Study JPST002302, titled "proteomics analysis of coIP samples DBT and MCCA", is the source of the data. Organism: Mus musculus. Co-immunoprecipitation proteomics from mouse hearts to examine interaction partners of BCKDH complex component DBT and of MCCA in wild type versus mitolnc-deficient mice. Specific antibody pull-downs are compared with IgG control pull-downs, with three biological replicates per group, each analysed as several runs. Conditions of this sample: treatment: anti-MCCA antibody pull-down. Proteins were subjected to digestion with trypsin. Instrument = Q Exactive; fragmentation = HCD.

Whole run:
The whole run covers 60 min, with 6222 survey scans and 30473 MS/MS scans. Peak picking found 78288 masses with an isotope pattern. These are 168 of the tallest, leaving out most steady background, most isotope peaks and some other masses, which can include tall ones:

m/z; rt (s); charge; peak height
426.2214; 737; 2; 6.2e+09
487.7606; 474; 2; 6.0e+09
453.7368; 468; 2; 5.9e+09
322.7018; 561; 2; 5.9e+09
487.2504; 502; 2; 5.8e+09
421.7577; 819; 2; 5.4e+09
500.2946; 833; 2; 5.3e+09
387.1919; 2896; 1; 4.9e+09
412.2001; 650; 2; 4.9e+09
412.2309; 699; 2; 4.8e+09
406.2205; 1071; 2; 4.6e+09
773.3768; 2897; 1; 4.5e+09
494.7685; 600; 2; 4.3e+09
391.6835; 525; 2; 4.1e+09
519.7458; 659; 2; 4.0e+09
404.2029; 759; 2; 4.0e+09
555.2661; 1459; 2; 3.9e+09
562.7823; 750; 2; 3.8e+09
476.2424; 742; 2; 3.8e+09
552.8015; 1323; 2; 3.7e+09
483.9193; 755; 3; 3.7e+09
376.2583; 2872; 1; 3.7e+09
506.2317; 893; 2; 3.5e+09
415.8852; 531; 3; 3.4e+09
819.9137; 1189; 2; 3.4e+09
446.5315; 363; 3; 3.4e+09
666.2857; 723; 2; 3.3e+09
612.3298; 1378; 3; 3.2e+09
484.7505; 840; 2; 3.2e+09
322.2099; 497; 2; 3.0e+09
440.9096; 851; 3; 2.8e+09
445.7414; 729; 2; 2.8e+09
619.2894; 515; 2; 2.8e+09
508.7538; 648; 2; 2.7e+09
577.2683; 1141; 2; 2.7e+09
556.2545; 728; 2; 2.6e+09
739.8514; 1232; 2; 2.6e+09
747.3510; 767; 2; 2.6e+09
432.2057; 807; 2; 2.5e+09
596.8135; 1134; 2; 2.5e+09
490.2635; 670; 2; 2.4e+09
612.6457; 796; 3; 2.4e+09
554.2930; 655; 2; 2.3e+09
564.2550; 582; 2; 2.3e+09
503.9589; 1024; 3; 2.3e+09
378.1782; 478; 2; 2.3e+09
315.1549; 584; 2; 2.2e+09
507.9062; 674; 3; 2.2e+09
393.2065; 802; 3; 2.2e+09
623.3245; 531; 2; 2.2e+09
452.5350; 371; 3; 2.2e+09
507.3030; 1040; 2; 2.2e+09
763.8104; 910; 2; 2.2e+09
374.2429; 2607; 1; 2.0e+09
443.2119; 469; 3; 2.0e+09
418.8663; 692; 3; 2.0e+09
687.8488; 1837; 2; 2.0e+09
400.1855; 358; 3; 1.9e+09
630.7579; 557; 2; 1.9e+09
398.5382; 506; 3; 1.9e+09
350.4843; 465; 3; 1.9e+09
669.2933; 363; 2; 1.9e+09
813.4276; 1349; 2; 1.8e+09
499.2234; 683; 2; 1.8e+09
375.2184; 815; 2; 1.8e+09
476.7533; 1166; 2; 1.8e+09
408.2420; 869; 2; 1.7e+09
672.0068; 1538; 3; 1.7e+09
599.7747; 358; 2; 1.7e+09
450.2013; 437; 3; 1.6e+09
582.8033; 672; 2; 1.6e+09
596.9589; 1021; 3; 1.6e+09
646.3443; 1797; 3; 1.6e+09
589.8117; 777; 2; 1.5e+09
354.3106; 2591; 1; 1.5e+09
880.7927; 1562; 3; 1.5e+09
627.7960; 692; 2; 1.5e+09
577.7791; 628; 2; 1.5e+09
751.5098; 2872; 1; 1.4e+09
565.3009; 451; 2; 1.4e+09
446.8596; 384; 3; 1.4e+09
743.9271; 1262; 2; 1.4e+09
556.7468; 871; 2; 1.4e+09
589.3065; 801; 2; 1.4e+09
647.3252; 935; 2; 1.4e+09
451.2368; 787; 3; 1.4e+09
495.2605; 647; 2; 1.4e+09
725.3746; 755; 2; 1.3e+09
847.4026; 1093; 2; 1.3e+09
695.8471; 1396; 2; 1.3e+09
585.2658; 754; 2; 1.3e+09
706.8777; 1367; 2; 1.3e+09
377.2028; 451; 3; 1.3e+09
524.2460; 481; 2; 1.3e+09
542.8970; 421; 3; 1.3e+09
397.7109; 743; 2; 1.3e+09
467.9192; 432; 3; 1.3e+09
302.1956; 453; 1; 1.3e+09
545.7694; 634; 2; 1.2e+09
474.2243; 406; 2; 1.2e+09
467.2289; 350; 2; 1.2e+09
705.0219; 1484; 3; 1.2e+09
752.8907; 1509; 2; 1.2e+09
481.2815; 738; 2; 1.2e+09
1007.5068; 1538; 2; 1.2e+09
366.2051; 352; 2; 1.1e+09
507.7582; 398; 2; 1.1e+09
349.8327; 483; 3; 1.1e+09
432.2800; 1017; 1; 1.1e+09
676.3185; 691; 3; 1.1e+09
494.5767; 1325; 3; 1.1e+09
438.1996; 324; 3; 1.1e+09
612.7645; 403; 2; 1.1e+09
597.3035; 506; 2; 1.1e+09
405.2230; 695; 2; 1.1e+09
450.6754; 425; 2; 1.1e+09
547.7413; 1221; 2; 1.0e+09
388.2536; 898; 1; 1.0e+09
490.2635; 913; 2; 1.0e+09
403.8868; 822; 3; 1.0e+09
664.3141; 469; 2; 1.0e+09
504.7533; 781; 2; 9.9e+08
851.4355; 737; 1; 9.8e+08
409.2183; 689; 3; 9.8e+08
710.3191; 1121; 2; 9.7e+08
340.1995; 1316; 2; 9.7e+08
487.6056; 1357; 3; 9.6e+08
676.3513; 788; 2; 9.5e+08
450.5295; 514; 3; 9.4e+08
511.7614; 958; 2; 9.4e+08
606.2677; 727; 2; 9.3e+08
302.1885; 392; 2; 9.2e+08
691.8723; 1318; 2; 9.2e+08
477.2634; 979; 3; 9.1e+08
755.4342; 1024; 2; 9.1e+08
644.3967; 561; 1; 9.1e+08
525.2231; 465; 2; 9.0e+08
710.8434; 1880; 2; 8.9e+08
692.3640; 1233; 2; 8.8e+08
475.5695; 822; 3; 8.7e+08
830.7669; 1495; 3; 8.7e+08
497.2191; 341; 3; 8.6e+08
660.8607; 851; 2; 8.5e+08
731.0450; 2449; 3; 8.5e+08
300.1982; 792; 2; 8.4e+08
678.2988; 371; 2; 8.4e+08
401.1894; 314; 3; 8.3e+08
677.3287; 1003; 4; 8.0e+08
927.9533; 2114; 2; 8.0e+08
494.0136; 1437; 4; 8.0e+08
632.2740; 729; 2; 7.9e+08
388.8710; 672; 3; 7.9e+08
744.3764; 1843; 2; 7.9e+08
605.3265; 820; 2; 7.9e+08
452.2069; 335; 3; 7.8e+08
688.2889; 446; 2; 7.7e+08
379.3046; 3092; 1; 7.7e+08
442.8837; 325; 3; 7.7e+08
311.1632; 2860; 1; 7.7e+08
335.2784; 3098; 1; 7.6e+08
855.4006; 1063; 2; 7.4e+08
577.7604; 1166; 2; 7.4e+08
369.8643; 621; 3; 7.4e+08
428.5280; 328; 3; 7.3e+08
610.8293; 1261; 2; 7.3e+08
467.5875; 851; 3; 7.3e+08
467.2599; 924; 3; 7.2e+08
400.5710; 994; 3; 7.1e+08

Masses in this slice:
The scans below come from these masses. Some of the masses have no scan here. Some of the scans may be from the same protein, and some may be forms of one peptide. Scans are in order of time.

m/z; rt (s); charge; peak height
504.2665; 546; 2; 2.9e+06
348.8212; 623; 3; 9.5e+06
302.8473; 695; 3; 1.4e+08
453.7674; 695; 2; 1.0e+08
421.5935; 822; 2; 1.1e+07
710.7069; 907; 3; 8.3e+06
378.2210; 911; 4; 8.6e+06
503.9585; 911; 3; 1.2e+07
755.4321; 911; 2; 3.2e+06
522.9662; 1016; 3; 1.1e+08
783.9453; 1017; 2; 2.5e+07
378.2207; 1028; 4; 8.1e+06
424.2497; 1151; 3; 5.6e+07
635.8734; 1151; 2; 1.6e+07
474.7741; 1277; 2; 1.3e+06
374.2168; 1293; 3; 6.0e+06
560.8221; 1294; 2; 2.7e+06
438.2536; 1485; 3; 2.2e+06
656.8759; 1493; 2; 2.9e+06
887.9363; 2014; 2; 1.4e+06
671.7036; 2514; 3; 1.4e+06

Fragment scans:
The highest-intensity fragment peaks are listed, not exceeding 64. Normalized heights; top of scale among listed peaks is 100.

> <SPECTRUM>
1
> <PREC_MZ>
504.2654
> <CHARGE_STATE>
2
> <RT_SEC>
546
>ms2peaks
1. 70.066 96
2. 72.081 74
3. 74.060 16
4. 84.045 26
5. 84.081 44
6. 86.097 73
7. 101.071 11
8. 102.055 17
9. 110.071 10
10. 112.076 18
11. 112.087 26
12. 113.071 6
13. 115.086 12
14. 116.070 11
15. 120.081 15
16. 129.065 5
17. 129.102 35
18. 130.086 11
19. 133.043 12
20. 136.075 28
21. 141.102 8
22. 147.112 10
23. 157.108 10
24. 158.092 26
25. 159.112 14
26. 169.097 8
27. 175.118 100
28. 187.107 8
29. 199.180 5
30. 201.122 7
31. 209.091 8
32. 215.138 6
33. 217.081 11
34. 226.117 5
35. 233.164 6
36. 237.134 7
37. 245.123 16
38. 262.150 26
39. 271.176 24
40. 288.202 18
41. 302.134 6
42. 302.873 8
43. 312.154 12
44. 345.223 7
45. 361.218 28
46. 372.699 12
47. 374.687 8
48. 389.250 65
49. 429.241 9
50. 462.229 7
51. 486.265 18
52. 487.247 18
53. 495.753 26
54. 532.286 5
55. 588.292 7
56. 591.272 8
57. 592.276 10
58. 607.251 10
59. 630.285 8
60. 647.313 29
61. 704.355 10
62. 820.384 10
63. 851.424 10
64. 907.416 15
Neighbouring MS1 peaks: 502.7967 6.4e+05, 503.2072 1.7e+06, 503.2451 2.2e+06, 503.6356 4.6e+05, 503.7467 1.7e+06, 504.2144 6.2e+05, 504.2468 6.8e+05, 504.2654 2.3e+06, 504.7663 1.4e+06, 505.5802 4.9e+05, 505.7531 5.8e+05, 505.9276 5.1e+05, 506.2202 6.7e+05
Potential peptides:
- RFVEDVSR: 0.99
Ions assigned:
ion	m/z
y1	175.12
V immonium	72.08
b5	647.31
y3	361.22
R-NH3 immonium	112.09
y2	262.15
E-H2O immonium	84.05
y1-NH3	158.09
parent-NH3 2+	495.75
E immonium	102.06
y2-NH3	245.12
F immonium	120.08
y6	704.36
y7	851.42
y1-H2O	157.11
b5-NH3	630.29
internal DVS	302.13
b4	532.29

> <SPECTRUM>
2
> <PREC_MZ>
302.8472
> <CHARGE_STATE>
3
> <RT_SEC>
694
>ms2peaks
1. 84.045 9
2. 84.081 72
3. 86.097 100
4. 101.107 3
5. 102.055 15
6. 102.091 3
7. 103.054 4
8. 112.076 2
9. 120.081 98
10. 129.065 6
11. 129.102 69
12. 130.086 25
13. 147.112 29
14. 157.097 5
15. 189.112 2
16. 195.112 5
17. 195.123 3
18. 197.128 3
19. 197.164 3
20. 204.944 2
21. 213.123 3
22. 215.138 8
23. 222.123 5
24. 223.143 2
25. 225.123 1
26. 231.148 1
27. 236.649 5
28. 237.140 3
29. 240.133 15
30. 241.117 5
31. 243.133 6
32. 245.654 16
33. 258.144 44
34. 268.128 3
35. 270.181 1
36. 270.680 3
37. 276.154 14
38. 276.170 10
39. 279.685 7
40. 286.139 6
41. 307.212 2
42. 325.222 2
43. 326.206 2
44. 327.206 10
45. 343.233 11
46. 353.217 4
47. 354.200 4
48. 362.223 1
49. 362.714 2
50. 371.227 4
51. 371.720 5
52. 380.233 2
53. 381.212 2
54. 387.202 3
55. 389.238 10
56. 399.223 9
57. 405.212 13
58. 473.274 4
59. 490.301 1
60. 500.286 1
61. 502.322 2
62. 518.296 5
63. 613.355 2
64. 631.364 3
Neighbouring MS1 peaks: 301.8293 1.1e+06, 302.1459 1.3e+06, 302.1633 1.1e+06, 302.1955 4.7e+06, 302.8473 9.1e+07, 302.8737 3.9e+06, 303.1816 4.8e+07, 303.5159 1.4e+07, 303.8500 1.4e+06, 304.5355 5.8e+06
Potential peptides:
- LYQLLEK: 0.60
- KFELELK: 0.05
Ions assigned, assuming the first:
ion	m/z
L/I immonium	86.10
K-NH3 immonium	84.08
y1-H2O	129.10
y2-H2O	258.14
y1	147.11
y1-NH3	130.09
E immonium	102.06
y2	276.15
b3	405.21
y3	389.24
E-H2O immonium	84.05
b4	518.30
y3-H2O	371.23
b3-H2O	387.20
K immonium	101.11
y3 2+	195.12
y5-NH3	613.36
y4	502.32
a4	490.30
b4-H2O	500.29

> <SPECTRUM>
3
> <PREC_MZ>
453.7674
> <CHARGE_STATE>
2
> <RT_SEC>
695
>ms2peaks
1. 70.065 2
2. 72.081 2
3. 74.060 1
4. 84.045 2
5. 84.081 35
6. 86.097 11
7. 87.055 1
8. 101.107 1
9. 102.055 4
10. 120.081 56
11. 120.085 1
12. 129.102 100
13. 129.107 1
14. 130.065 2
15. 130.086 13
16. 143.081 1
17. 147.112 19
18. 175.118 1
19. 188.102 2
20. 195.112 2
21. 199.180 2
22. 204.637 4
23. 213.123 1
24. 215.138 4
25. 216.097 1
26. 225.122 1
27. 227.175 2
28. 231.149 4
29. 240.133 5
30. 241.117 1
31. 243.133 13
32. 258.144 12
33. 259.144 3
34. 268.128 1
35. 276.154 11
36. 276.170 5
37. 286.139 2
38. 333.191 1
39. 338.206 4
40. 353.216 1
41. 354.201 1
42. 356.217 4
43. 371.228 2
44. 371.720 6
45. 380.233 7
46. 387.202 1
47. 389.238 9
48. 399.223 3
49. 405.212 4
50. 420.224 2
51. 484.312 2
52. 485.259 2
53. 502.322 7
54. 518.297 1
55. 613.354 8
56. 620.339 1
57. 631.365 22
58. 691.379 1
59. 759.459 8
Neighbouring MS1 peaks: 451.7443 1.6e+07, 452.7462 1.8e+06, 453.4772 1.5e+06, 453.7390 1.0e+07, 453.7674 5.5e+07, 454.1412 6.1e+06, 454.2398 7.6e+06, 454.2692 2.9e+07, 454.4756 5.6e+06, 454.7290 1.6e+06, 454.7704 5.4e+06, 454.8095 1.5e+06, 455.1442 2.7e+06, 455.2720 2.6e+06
Potential peptides:
- FKELELK: 0.50
- KFELELK: 0.15
Ions assigned, assuming the first:
ion	m/z
y1-H2O	129.10
F immonium	120.08
K-NH3 immonium	84.08
y5	631.37
y1	147.11
y1-NH3	130.09
internal EL	243.13
internal KE	258.14
L/I immonium	86.10
y3	389.24
y5-H2O	613.35
y6	759.46
y6 2+	380.23
y4	502.32
y6-NH3 2+	371.72
internal KE-H2O	240.13
b2	276.17
b3	405.21
internal LEL	356.22
E immonium	102.06
internal EL-CO	215.14
internal LEL-H2O	338.21
b2-NH3	259.14
y4-H2O	484.31
y3-H2O	371.23
E-H2O immonium	84.05
internal ELEL	485.26
K immonium	101.11
b3-H2O	387.20
b4	518.30
internal EL-H2O	225.12

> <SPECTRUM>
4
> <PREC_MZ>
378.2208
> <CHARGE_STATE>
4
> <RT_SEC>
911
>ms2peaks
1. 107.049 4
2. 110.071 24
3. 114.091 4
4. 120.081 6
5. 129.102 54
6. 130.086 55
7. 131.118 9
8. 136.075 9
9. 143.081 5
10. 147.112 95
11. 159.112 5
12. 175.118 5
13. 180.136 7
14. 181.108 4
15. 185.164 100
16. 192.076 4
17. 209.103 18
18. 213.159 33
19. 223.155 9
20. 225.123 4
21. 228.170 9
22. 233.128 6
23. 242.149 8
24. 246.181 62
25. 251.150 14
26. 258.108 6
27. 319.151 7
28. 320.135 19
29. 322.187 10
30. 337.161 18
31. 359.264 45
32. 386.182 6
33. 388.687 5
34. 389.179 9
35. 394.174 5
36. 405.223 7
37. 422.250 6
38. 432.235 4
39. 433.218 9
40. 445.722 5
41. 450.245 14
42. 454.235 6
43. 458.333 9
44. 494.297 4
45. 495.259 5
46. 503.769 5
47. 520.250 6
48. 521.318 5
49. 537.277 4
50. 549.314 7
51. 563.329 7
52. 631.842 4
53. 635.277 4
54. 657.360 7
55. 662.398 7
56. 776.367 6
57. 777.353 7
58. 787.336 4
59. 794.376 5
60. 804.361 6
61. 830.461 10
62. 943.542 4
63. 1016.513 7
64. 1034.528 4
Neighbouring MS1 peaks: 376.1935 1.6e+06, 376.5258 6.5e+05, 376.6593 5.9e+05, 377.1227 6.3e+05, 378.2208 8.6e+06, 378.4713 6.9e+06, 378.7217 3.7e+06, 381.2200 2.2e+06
Potential peptides:
- VLQAHISDTSVIVK: 0.99
Ions assigned:
ion	m/z
a2	185.16
y1	147.11
y2	246.18
y1-NH3	130.09
y1-H2O	129.10
y3	359.26
b2	213.16
H immonium	110.07
internal AH	209.10
internal QAH	337.16
internal LQAH	450.25
internal HI	251.15
internal AHI	322.19
y8-H2O	830.46
y4	458.33
y2-H2O	228.17
internal HI-CO	223.16
internal LQ	242.15
b5	549.31
b6	662.40
y3 2+	180.14
a5	521.32
y9-H2O	943.54
b10-H2O	1034.53
internal AH-CO	181.11

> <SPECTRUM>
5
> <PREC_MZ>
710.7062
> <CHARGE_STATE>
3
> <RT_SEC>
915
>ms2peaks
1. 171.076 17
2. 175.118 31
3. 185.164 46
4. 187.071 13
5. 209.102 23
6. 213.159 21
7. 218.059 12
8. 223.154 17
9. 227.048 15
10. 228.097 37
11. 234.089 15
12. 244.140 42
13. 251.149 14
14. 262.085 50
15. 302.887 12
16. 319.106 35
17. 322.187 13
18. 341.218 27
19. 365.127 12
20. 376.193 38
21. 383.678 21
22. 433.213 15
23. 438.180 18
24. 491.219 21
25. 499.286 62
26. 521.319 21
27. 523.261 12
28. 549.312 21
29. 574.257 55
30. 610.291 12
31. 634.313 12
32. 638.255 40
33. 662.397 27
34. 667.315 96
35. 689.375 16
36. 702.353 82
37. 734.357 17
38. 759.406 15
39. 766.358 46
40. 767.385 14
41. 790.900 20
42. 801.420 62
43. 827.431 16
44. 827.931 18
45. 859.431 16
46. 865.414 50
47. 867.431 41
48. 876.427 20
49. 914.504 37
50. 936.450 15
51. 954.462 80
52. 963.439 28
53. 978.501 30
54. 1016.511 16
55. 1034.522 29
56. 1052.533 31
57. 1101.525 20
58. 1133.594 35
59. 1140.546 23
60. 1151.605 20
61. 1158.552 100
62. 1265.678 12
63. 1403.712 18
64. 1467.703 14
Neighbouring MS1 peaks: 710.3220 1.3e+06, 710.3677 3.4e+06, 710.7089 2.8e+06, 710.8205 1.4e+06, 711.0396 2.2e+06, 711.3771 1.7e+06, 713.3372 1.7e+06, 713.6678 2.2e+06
Potential peptides:
- VLQAHISDTSVIVKM[Oxidation]DNSR via the M+1 peak: 0.99
Ions assigned:
ion	m/z
y6-CH4SO	702.35
y7-CH4SO	801.42
y5-CH4SO	574.26
y7	865.41
a2	185.16
y2-H2O	244.14
y5	638.26
y3	376.19
y8-CH4SO	914.50
b11-H2O	1133.59
b10	1052.53
y1	175.12
y8	978.50
b10-H2O	1034.52
b6	662.40
b3	341.22
y4	491.22
a5	521.32
y6 2+	383.68
b2	213.16
b5	549.31
b11	1151.61
y14 2+	790.90
y15-CH4SO 2+ iso1	827.93
y13-CH4SO	1403.71
y13 2+	734.36
y15-CH4SO 2+	827.43
y15 2+	859.43
y7 2+	433.21
y13	1467.70
internal AHI	322.19

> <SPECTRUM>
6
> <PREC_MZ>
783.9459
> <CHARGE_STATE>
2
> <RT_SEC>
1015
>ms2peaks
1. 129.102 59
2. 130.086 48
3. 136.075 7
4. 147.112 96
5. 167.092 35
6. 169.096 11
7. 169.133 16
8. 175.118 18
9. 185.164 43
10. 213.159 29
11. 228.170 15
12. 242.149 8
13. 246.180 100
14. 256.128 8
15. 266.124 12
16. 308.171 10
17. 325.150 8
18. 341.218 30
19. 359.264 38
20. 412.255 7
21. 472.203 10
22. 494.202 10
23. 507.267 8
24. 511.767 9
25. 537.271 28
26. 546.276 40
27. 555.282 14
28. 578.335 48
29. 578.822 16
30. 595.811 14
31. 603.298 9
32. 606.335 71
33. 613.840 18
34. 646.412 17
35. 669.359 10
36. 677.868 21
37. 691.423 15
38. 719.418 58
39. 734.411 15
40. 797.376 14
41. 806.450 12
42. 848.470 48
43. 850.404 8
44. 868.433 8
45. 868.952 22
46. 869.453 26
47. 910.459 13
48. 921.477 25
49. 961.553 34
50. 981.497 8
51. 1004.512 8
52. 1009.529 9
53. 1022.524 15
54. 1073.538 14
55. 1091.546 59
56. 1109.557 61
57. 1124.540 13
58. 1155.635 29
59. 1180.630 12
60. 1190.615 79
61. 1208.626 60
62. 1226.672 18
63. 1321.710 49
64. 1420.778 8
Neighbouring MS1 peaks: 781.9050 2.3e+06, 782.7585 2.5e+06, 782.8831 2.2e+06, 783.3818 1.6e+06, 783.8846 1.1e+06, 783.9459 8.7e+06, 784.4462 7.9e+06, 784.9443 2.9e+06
Compared with scan 4, this peptide measures about 57.02 Da heavier. Shared peaks include scan 4's b2, y1, y2 and y3. Shifted by that mass: scan 4's b5 to 606.34, b6 to 719.42.
Potential peptides:
- VLQAH[Carbamidomethyl]ISDTSVIVK: 0.90
Ions assigned:
ion	m/z
y2	246.18
y1	147.11
b11-H2O	1190.62
b5	606.34
b10	1109.56
b11	1208.63
y1-H2O	129.10
b10-H2O	1091.55
b6	719.42
b12	1321.71
a5	578.34
y8	848.47
y1-NH3	130.09
a2	185.16
b10-H2O 2+	546.28
y3	359.26
y9	961.55
b3	341.22
b2	213.16
y10	1155.64
b8	921.48
y12 2+	677.87
y11	1226.67
y11 2+	613.84
y6	646.41
b9	1022.52
y2-H2O	228.17
a6	691.42
y13 2+	734.41
b10 2+	555.28
b11-H2O 2+	595.81
a11	1180.63
internal AH[Carbamidomethyl]	266.12
b7	806.45
y12-NH3 2+	669.36
internal H[Carbamidomethyl]I	308.17
b9 2+	511.77
internal LQAH[Carbamidomethyl]	507.27
b9-H2O	1004.51
internal LQ	242.15
b13	1420.78
b4	412.26

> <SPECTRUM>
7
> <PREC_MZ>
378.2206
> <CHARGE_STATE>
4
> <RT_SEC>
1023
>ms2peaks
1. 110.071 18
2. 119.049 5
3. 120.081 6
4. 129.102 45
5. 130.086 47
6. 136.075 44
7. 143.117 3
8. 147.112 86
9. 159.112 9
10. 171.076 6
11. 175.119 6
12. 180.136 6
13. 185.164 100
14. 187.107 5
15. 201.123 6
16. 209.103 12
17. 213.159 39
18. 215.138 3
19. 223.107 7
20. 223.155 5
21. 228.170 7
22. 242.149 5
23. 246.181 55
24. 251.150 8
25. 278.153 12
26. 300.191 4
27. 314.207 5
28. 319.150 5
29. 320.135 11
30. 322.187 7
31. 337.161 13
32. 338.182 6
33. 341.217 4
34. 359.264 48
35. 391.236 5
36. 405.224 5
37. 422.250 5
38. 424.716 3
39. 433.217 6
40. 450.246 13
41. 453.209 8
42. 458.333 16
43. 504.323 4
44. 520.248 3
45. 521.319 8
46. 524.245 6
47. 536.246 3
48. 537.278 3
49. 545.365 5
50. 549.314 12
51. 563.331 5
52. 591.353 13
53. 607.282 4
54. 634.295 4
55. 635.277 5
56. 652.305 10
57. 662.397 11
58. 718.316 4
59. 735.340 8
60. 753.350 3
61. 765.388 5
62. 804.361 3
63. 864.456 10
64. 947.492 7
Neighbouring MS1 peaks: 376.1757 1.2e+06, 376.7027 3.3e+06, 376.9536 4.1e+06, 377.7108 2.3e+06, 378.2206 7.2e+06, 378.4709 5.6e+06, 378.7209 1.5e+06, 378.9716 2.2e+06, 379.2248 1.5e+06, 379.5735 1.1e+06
Same precursor as scan 4, but 2 min later. The peaks in common include that scan's b2, b5, b6, y1, y2, y3, y3 2+ and y4.
Potential peptides:
- VLQAHISDTSVIVK: 0.99
Ions assigned:
ion	m/z
a2	185.16
y1	147.11
y2	246.18
y3	359.26
y1-NH3	130.09
y1-H2O	129.10
b2	213.16
H immonium	110.07
y4	458.33
internal QAH	337.16
internal LQAH	450.25
internal AH	209.10
b5	549.31
b6	662.40
b8	864.46
internal SV-CO	159.11
a5	521.32
internal HI	251.15
internal HISD	453.21
y2-H2O	228.17
b9-H2O	947.49
internal AHI	322.19
internal IS	201.12
internal HIS	338.18
y3 2+	180.14
internal HI-CO	223.16
internal LQ	242.15
y5	545.37
internal SV	187.11
internal SVI	300.19
b3	341.22

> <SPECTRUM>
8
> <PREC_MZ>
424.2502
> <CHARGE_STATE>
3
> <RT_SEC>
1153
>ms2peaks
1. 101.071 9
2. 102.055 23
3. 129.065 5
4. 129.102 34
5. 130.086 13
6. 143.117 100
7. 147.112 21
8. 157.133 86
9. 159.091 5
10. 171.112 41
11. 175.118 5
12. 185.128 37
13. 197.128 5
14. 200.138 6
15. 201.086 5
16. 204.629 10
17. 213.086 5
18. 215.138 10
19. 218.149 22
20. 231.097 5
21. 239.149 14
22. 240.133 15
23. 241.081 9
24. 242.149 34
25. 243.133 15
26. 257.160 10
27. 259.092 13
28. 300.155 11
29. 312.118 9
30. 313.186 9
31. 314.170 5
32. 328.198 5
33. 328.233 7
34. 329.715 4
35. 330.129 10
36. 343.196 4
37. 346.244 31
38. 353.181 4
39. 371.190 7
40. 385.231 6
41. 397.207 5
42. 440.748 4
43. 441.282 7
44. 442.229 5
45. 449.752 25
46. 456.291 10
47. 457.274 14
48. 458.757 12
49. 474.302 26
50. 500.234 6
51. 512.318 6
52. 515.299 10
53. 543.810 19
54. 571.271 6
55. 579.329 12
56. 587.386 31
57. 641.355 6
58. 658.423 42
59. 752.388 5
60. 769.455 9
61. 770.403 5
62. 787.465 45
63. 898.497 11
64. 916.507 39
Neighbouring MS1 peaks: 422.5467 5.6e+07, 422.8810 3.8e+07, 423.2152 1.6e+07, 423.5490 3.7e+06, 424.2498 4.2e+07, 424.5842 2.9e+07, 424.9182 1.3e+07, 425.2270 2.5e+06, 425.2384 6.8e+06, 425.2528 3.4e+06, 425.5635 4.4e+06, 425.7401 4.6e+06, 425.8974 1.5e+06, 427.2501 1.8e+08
Potential peptides:
- LAGLEEALQKAK: 0.99
Ions assigned:
ion	m/z
internal GL-CO	143.12
a2	157.13
y7	787.47
y6	658.42
internal GL	171.11
y8	916.51
b2	185.13
y1-H2O	129.10
b3	242.15
y5	587.39
y3	346.24
y4	474.30
y8-H2O 2+	449.75
E immonium	102.06
y2	218.15
y1	147.11
y10 2+	543.81
internal LE	243.13
y4-NH3	457.27
y1-NH3	130.09
internal EE	259.09
y11 2+	579.33
y8 2+	458.76
internal GLE	300.16
y8-H2O	898.50
internal LE-CO	215.14
y9 2+	515.30
internal EEA	330.13
y4-H2O	456.29
internal QK	257.16
Q immonium	101.07
internal EE-H2O	241.08
y7-H2O	769.46
internal EEA-H2O	312.12
internal ALQ	313.19
y3-H2O	328.23
internal AGLE	371.19
internal ALQK	441.28
y7-H2O 2+	385.23
y2-H2O	200.14
internal AG	129.07
internal EALQ	442.23
internal QKA	328.20
internal EA	201.09
internal EE-CO	231.10
internal EAL	314.17
y6 2+	329.72

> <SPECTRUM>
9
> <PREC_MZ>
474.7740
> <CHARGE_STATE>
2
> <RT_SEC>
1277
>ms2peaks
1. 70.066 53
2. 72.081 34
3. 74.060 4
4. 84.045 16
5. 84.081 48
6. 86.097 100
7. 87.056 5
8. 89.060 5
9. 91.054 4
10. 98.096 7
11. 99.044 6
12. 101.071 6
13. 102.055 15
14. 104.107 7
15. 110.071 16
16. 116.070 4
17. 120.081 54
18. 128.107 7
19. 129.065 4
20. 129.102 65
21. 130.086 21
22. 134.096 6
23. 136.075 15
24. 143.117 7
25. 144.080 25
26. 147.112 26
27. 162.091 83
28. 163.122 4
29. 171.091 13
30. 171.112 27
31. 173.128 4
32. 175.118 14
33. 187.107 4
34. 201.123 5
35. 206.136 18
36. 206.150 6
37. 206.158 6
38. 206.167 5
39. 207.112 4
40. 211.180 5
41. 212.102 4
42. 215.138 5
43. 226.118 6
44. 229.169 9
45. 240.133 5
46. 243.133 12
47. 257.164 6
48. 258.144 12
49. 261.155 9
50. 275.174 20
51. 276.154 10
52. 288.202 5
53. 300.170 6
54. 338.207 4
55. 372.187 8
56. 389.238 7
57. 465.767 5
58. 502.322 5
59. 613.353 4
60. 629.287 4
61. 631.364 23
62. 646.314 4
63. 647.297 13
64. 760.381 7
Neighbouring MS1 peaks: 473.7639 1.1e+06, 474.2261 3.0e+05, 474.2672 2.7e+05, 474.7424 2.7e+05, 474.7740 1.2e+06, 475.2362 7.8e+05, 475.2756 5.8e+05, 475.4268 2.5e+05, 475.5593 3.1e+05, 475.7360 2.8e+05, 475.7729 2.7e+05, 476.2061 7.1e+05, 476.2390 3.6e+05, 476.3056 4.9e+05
Potential peptides:
- [Acetyl]-KFELELK: 0.45
- K[Acetyl]FELELK: 0.35
- [Acetyl]-KFELLEK: 0.10
Ions assigned, assuming the first:
ion	m/z
L/I immonium	86.10
y1-H2O	129.10
F immonium	120.08
K-NH3 immonium	84.08
b1	171.11
y1	147.11
y5	631.36
y1-NH3	130.09
E-H2O immonium	84.05
E immonium	102.06
y3	389.24
a1	143.12
b2-H2O	300.17
parent-H2O 2+	465.77
y4	502.32
y5-H2O	613.35

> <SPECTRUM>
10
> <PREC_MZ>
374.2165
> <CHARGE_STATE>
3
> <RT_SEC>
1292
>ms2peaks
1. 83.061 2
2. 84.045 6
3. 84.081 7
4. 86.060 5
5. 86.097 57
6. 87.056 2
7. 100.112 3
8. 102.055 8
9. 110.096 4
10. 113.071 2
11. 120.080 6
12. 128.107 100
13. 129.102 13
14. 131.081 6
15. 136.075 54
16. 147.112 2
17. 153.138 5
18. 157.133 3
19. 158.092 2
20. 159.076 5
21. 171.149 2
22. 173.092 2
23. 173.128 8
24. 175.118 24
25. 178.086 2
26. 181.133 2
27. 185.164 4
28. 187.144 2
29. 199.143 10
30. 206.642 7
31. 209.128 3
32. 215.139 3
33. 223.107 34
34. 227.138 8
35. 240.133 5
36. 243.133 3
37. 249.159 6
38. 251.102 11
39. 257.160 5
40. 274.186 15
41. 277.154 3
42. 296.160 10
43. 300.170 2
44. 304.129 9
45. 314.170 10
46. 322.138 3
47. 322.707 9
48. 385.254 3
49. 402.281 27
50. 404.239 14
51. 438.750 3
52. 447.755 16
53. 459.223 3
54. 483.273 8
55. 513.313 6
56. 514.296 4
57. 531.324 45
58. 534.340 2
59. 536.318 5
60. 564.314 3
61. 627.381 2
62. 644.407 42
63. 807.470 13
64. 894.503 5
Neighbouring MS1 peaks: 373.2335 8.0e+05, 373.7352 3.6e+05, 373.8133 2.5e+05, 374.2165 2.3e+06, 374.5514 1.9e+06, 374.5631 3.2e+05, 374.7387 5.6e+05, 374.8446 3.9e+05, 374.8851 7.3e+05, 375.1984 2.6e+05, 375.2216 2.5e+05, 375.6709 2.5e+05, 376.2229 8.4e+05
Potential peptides:
- [Acetyl]-LASYLEKVR: 0.90
Ions assigned:
ion	m/z
a1	128.11
L/I immonium	86.10
Y immonium	136.08
y4	531.32
y5	644.41
internal SY-CO	223.11
y3	402.28
y1	175.12
y7 2+	447.76
y2	274.19
y6 2+	404.24
y6	807.47
internal SY	251.10
a2	199.14
b3	314.17
b3-H2O	296.16
internal ASY-H2O	304.13
y5 2+	322.71
b2	227.14
y8 2+	483.27
E immonium	102.06
K-NH3 immonium	84.08
internal YL-CO	249.16
y4-H2O	513.31
E-H2O immonium	84.05
internal AS-CO	131.08
y2-NH3	257.16
internal AS	159.08
y7	894.50
y4-NH3	514.30
b4-H2O	459.22
internal LE-CO	215.14
y3-NH3	385.25
internal YL	277.15
y7-H2O 2+	438.75
internal ASY	322.14
b2-H2O	209.13
internal LE	243.13
y5-NH3	627.38
y1-NH3	158.09

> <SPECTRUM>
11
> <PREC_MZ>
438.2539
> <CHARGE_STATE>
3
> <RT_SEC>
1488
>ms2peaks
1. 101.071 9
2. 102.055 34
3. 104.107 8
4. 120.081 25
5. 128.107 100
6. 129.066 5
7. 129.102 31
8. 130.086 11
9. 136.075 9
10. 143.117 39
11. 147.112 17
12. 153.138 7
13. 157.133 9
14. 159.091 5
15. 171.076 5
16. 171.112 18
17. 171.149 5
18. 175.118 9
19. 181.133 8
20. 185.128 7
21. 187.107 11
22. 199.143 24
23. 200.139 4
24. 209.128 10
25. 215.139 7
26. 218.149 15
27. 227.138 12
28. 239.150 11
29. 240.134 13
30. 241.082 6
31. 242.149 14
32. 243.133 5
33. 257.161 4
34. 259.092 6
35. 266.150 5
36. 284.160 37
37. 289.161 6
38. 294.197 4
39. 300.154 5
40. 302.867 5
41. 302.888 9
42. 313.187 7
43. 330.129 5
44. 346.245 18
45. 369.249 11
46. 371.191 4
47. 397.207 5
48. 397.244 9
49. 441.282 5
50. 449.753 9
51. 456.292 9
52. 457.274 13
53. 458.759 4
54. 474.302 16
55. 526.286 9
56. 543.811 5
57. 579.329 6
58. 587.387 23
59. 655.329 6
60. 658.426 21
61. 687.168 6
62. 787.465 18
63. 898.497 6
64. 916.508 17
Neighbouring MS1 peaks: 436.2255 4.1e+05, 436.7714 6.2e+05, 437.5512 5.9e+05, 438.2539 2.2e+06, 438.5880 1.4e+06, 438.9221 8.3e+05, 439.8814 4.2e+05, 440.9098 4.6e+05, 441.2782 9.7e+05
Compared with scan 8, this peptide measures about 42.01 Da heavier. Recurring here: that scan's y4, y5, y6, y7, y8, y8 2+, y10 2+ and y11 2+. Moved by the same mass: that scan's b2 to 227.14, b3 to 284.16.
Potential peptides:
- [Acetyl]-LAGLEEALQKAK: 0.90
Ions assigned:
ion	m/z
a1	128.11
internal GL-CO	143.12
b3	284.16
E immonium	102.06
y1-H2O	129.10
a2	199.14
y5	587.39
y6	658.43
y3	346.25
internal GL	171.11
y7	787.47
y1	147.11
y8	916.51
y4	474.30
y2	218.15
internal LQ	242.15
y4-NH3	457.27
b2	227.14
y1-NH3	130.09
a4	369.25
b2-H2O	209.13
b4	397.24
b5	526.29
y4-H2O	456.29
internal AL-CO	157.13
Q immonium	101.07
y8-H2O 2+	449.75
internal ALQ	313.19
internal LE-CO	215.14
internal AL	185.13
internal EE	259.09
y8-H2O	898.50
y11 2+	579.33
internal EE-H2O	241.08
b6	655.33
internal LE	243.13
y10 2+	543.81
b3-H2O	266.15
internal ALQK	441.28
internal GLE	300.15
internal AG	129.07
internal EEA	330.13
y5 2+	294.20
internal QK	257.16
y8 2+	458.76
y2-H2O	200.14
internal AGLE	371.19

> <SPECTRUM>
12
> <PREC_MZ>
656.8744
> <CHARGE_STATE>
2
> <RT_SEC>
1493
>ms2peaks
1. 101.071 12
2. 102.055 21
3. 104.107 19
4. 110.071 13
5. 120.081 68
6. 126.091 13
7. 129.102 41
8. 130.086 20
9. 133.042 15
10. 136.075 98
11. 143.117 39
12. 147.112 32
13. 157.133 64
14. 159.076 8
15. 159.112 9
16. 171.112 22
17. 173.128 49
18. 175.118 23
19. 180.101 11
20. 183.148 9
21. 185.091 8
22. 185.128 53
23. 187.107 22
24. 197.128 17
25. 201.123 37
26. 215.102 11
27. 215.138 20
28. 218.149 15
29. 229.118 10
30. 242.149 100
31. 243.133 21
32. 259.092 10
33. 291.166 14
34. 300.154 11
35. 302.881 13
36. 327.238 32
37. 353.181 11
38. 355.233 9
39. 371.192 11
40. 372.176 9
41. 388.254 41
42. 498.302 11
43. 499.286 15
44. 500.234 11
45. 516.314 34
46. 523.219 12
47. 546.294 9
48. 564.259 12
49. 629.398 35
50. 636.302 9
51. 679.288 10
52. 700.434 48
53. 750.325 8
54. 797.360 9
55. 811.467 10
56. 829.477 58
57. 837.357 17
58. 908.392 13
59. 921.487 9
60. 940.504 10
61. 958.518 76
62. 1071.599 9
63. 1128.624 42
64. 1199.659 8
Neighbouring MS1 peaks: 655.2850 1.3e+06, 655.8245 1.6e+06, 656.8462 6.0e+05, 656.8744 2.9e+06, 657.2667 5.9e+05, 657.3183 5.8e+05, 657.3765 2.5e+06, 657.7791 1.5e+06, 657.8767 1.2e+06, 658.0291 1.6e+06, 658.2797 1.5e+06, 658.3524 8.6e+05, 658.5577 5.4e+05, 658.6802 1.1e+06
Compared with scan 8, this peptide measures about 42.01 Da heavier. Recurring here: that scan's b2, b3, y1 and y2. Shifted by that mass: that scan's y3 to 388.25, y4 to 516.31, y5 to 629.40, y6 to 700.43, y7 to 829.48.
Potential peptides:
- LAGLEEALQK[Acetyl]AK: 0.90
Ions assigned:
ion	m/z
b3	242.15
y8	958.52
a2	157.13
y7	829.48
b2	185.13
y6	700.43
y10	1128.62
y1-H2O	129.10
y3	388.25
K(ac) immonium	143.12
y2-NH3	201.12
y5	629.40
y4	516.31
y1	147.11
a4	327.24
internal GL	171.11
E immonium	102.06
internal LE	243.13
internal LE-CO	215.14
y1-NH3	130.09
y2	218.15
y4-NH3	499.29
K(ac)-NH3 immonium	126.09
Q immonium	101.07
internal GLE	300.15
internal AGLE	371.19
y4-H2O	498.30
y7-H2O	811.47
y8-H2O	940.50
internal EE	259.09
y9	1071.60
internal LEE	372.18
b4	355.23
y11	1199.66

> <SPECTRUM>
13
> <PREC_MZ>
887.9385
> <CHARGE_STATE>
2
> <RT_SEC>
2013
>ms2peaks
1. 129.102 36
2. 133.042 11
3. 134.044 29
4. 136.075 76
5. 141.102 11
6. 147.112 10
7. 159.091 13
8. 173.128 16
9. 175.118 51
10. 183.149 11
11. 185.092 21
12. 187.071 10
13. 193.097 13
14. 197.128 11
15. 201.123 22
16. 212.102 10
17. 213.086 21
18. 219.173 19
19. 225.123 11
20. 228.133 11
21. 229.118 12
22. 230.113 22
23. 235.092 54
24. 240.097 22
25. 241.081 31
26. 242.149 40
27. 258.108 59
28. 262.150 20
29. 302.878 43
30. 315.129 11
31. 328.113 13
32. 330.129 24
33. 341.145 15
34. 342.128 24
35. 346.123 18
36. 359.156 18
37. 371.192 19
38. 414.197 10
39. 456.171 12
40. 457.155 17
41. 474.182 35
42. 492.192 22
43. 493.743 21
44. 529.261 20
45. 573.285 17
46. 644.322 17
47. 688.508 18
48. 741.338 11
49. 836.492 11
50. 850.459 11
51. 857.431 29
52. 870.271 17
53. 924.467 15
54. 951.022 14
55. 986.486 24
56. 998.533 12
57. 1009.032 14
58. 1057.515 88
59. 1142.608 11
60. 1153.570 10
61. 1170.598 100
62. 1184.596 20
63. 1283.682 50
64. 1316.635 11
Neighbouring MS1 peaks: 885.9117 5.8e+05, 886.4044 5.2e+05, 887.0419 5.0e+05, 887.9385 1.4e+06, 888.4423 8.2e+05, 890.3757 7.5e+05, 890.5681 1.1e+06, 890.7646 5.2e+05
Potential peptides:
- KSDLEANVEALIQETD: 0.99
Ions assigned:
ion	m/z
b11	1170.60
b10	1057.52
y2	235.09
b12	1283.68
y4-H2O	474.18
y1	134.04
b8	857.43
b9	986.49
y4	492.19
b9 2+	493.74
b10 2+	529.26
internal IQE	371.19
y3-H2O	346.12
internal QET	359.16
b6	644.32
b5	573.29
internal QET-H2O	341.15
a11	1142.61
internal EAN	315.13
b7-NH3	741.34
b11-NH3	1153.57
internal EANV	414.20

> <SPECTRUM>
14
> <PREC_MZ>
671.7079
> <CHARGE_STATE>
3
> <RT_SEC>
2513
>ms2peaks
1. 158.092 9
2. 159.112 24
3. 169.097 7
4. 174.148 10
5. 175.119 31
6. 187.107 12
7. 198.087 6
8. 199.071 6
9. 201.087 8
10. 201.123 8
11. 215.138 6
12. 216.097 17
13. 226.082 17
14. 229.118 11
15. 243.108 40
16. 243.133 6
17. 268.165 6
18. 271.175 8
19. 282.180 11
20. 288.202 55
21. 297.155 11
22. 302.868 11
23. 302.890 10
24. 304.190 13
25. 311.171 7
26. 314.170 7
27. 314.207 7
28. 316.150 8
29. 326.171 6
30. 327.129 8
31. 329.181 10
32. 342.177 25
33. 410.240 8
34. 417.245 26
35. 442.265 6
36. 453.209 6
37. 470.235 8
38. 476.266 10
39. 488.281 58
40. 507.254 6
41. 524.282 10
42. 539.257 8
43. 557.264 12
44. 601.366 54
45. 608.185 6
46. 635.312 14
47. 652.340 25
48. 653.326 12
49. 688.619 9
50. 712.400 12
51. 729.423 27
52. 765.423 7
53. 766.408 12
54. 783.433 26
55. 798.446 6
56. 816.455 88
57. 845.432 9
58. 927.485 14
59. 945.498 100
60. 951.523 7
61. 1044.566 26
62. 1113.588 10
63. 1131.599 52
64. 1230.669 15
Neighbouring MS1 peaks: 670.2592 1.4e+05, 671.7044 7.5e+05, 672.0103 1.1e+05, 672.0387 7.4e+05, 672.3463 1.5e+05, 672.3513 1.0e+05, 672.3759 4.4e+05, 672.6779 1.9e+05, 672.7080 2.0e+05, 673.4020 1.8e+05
Potential peptides:
- NQVQSLIVSVESQLAEIR: 0.90
Ions assigned:
ion	m/z
y8	945.50
y7	816.46
y4	488.28
y2	288.20
y5	601.37
y10	1131.60
b2	243.11
y1	175.12
y6	729.42
y3	417.25
y9	1044.57
b7	783.43
b3	342.18
b6-H2O	652.34
internal VS-CO	159.11
b2-NH3	226.08
internal QS	216.10
y11	1230.67
y8-H2O	927.49
internal VS	187.11
b7-NH3	766.41
b5	557.26
b6-NH3	653.33
y6-NH3	712.40
internal VE	229.12
internal QSL	329.18
y10-H2O	1113.59
y1-NH3	158.09
b4	470.24
internal AE	201.09
b5-H2O	539.26
internal SL	201.12
y2-NH3	271.18
internal SVE	316.15
b9-H2O	951.52
internal VS-H2O	169.10
internal LAE	314.17
internal QSL-H2O	311.17
b7-H2O	765.42
internal SLI	314.21
y7-H2O	798.45
internal QSLI	442.27
b4-NH3	453.21
internal EI	243.13
internal QS-H2O	198.09
internal EI-CO	215.14

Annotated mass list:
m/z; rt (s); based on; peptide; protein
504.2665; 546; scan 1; RFVEDVSR; Col6a2
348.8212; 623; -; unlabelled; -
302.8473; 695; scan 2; LYQLLEK (uncertain); -
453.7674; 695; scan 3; FKELELK (uncertain); -
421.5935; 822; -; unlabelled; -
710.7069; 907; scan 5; VLQAHISDTSVIVKM[Oxidation]DNSR via the M+1 peak; Krt85 (or a close relative), a contaminant
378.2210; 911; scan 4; VLQAHISDTSVIVK; Krt85 (or a close relative), a contaminant
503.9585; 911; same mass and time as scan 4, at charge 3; VLQAHISDTSVIVK; Krt85 (or a close relative), a contaminant
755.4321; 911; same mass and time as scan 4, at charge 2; VLQAHISDTSVIVK; Krt85 (or a close relative), a contaminant
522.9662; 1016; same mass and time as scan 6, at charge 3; VLQAH[Carbamidomethyl]ISDTSVIVK; Krt85 (or a close relative), a contaminant
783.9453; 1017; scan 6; VLQAH[Carbamidomethyl]ISDTSVIVK; Krt85 (or a close relative), a contaminant
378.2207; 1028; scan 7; VLQAHISDTSVIVK; Krt85 (or a close relative), a contaminant
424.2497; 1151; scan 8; LAGLEEALQKAK; -
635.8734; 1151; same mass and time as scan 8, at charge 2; LAGLEEALQKAK; -
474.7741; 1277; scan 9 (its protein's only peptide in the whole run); [Acetyl]-KFELELK (only a guess); Sycp2l, if the peptide is right (rests on one peptide)
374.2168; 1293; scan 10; [Acetyl]-LASYLEKVR; -
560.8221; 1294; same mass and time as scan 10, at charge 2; [Acetyl]-LASYLEKVR; -
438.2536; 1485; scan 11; [Acetyl]-LAGLEEALQKAK; -
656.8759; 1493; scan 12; LAGLEEALQK[Acetyl]AK; -
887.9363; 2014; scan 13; KSDLEANVEALIQETD; -
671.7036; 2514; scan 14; NQVQSLIVSVESQLAEIR; -

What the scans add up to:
- Scans 4, 5, 6 and 7: 2 peptides of Keratin, type II cuticular Hb5 (Krt85, Q9Z2T6), a common contaminant. These scans cover residues 266-284 of its 507 residues.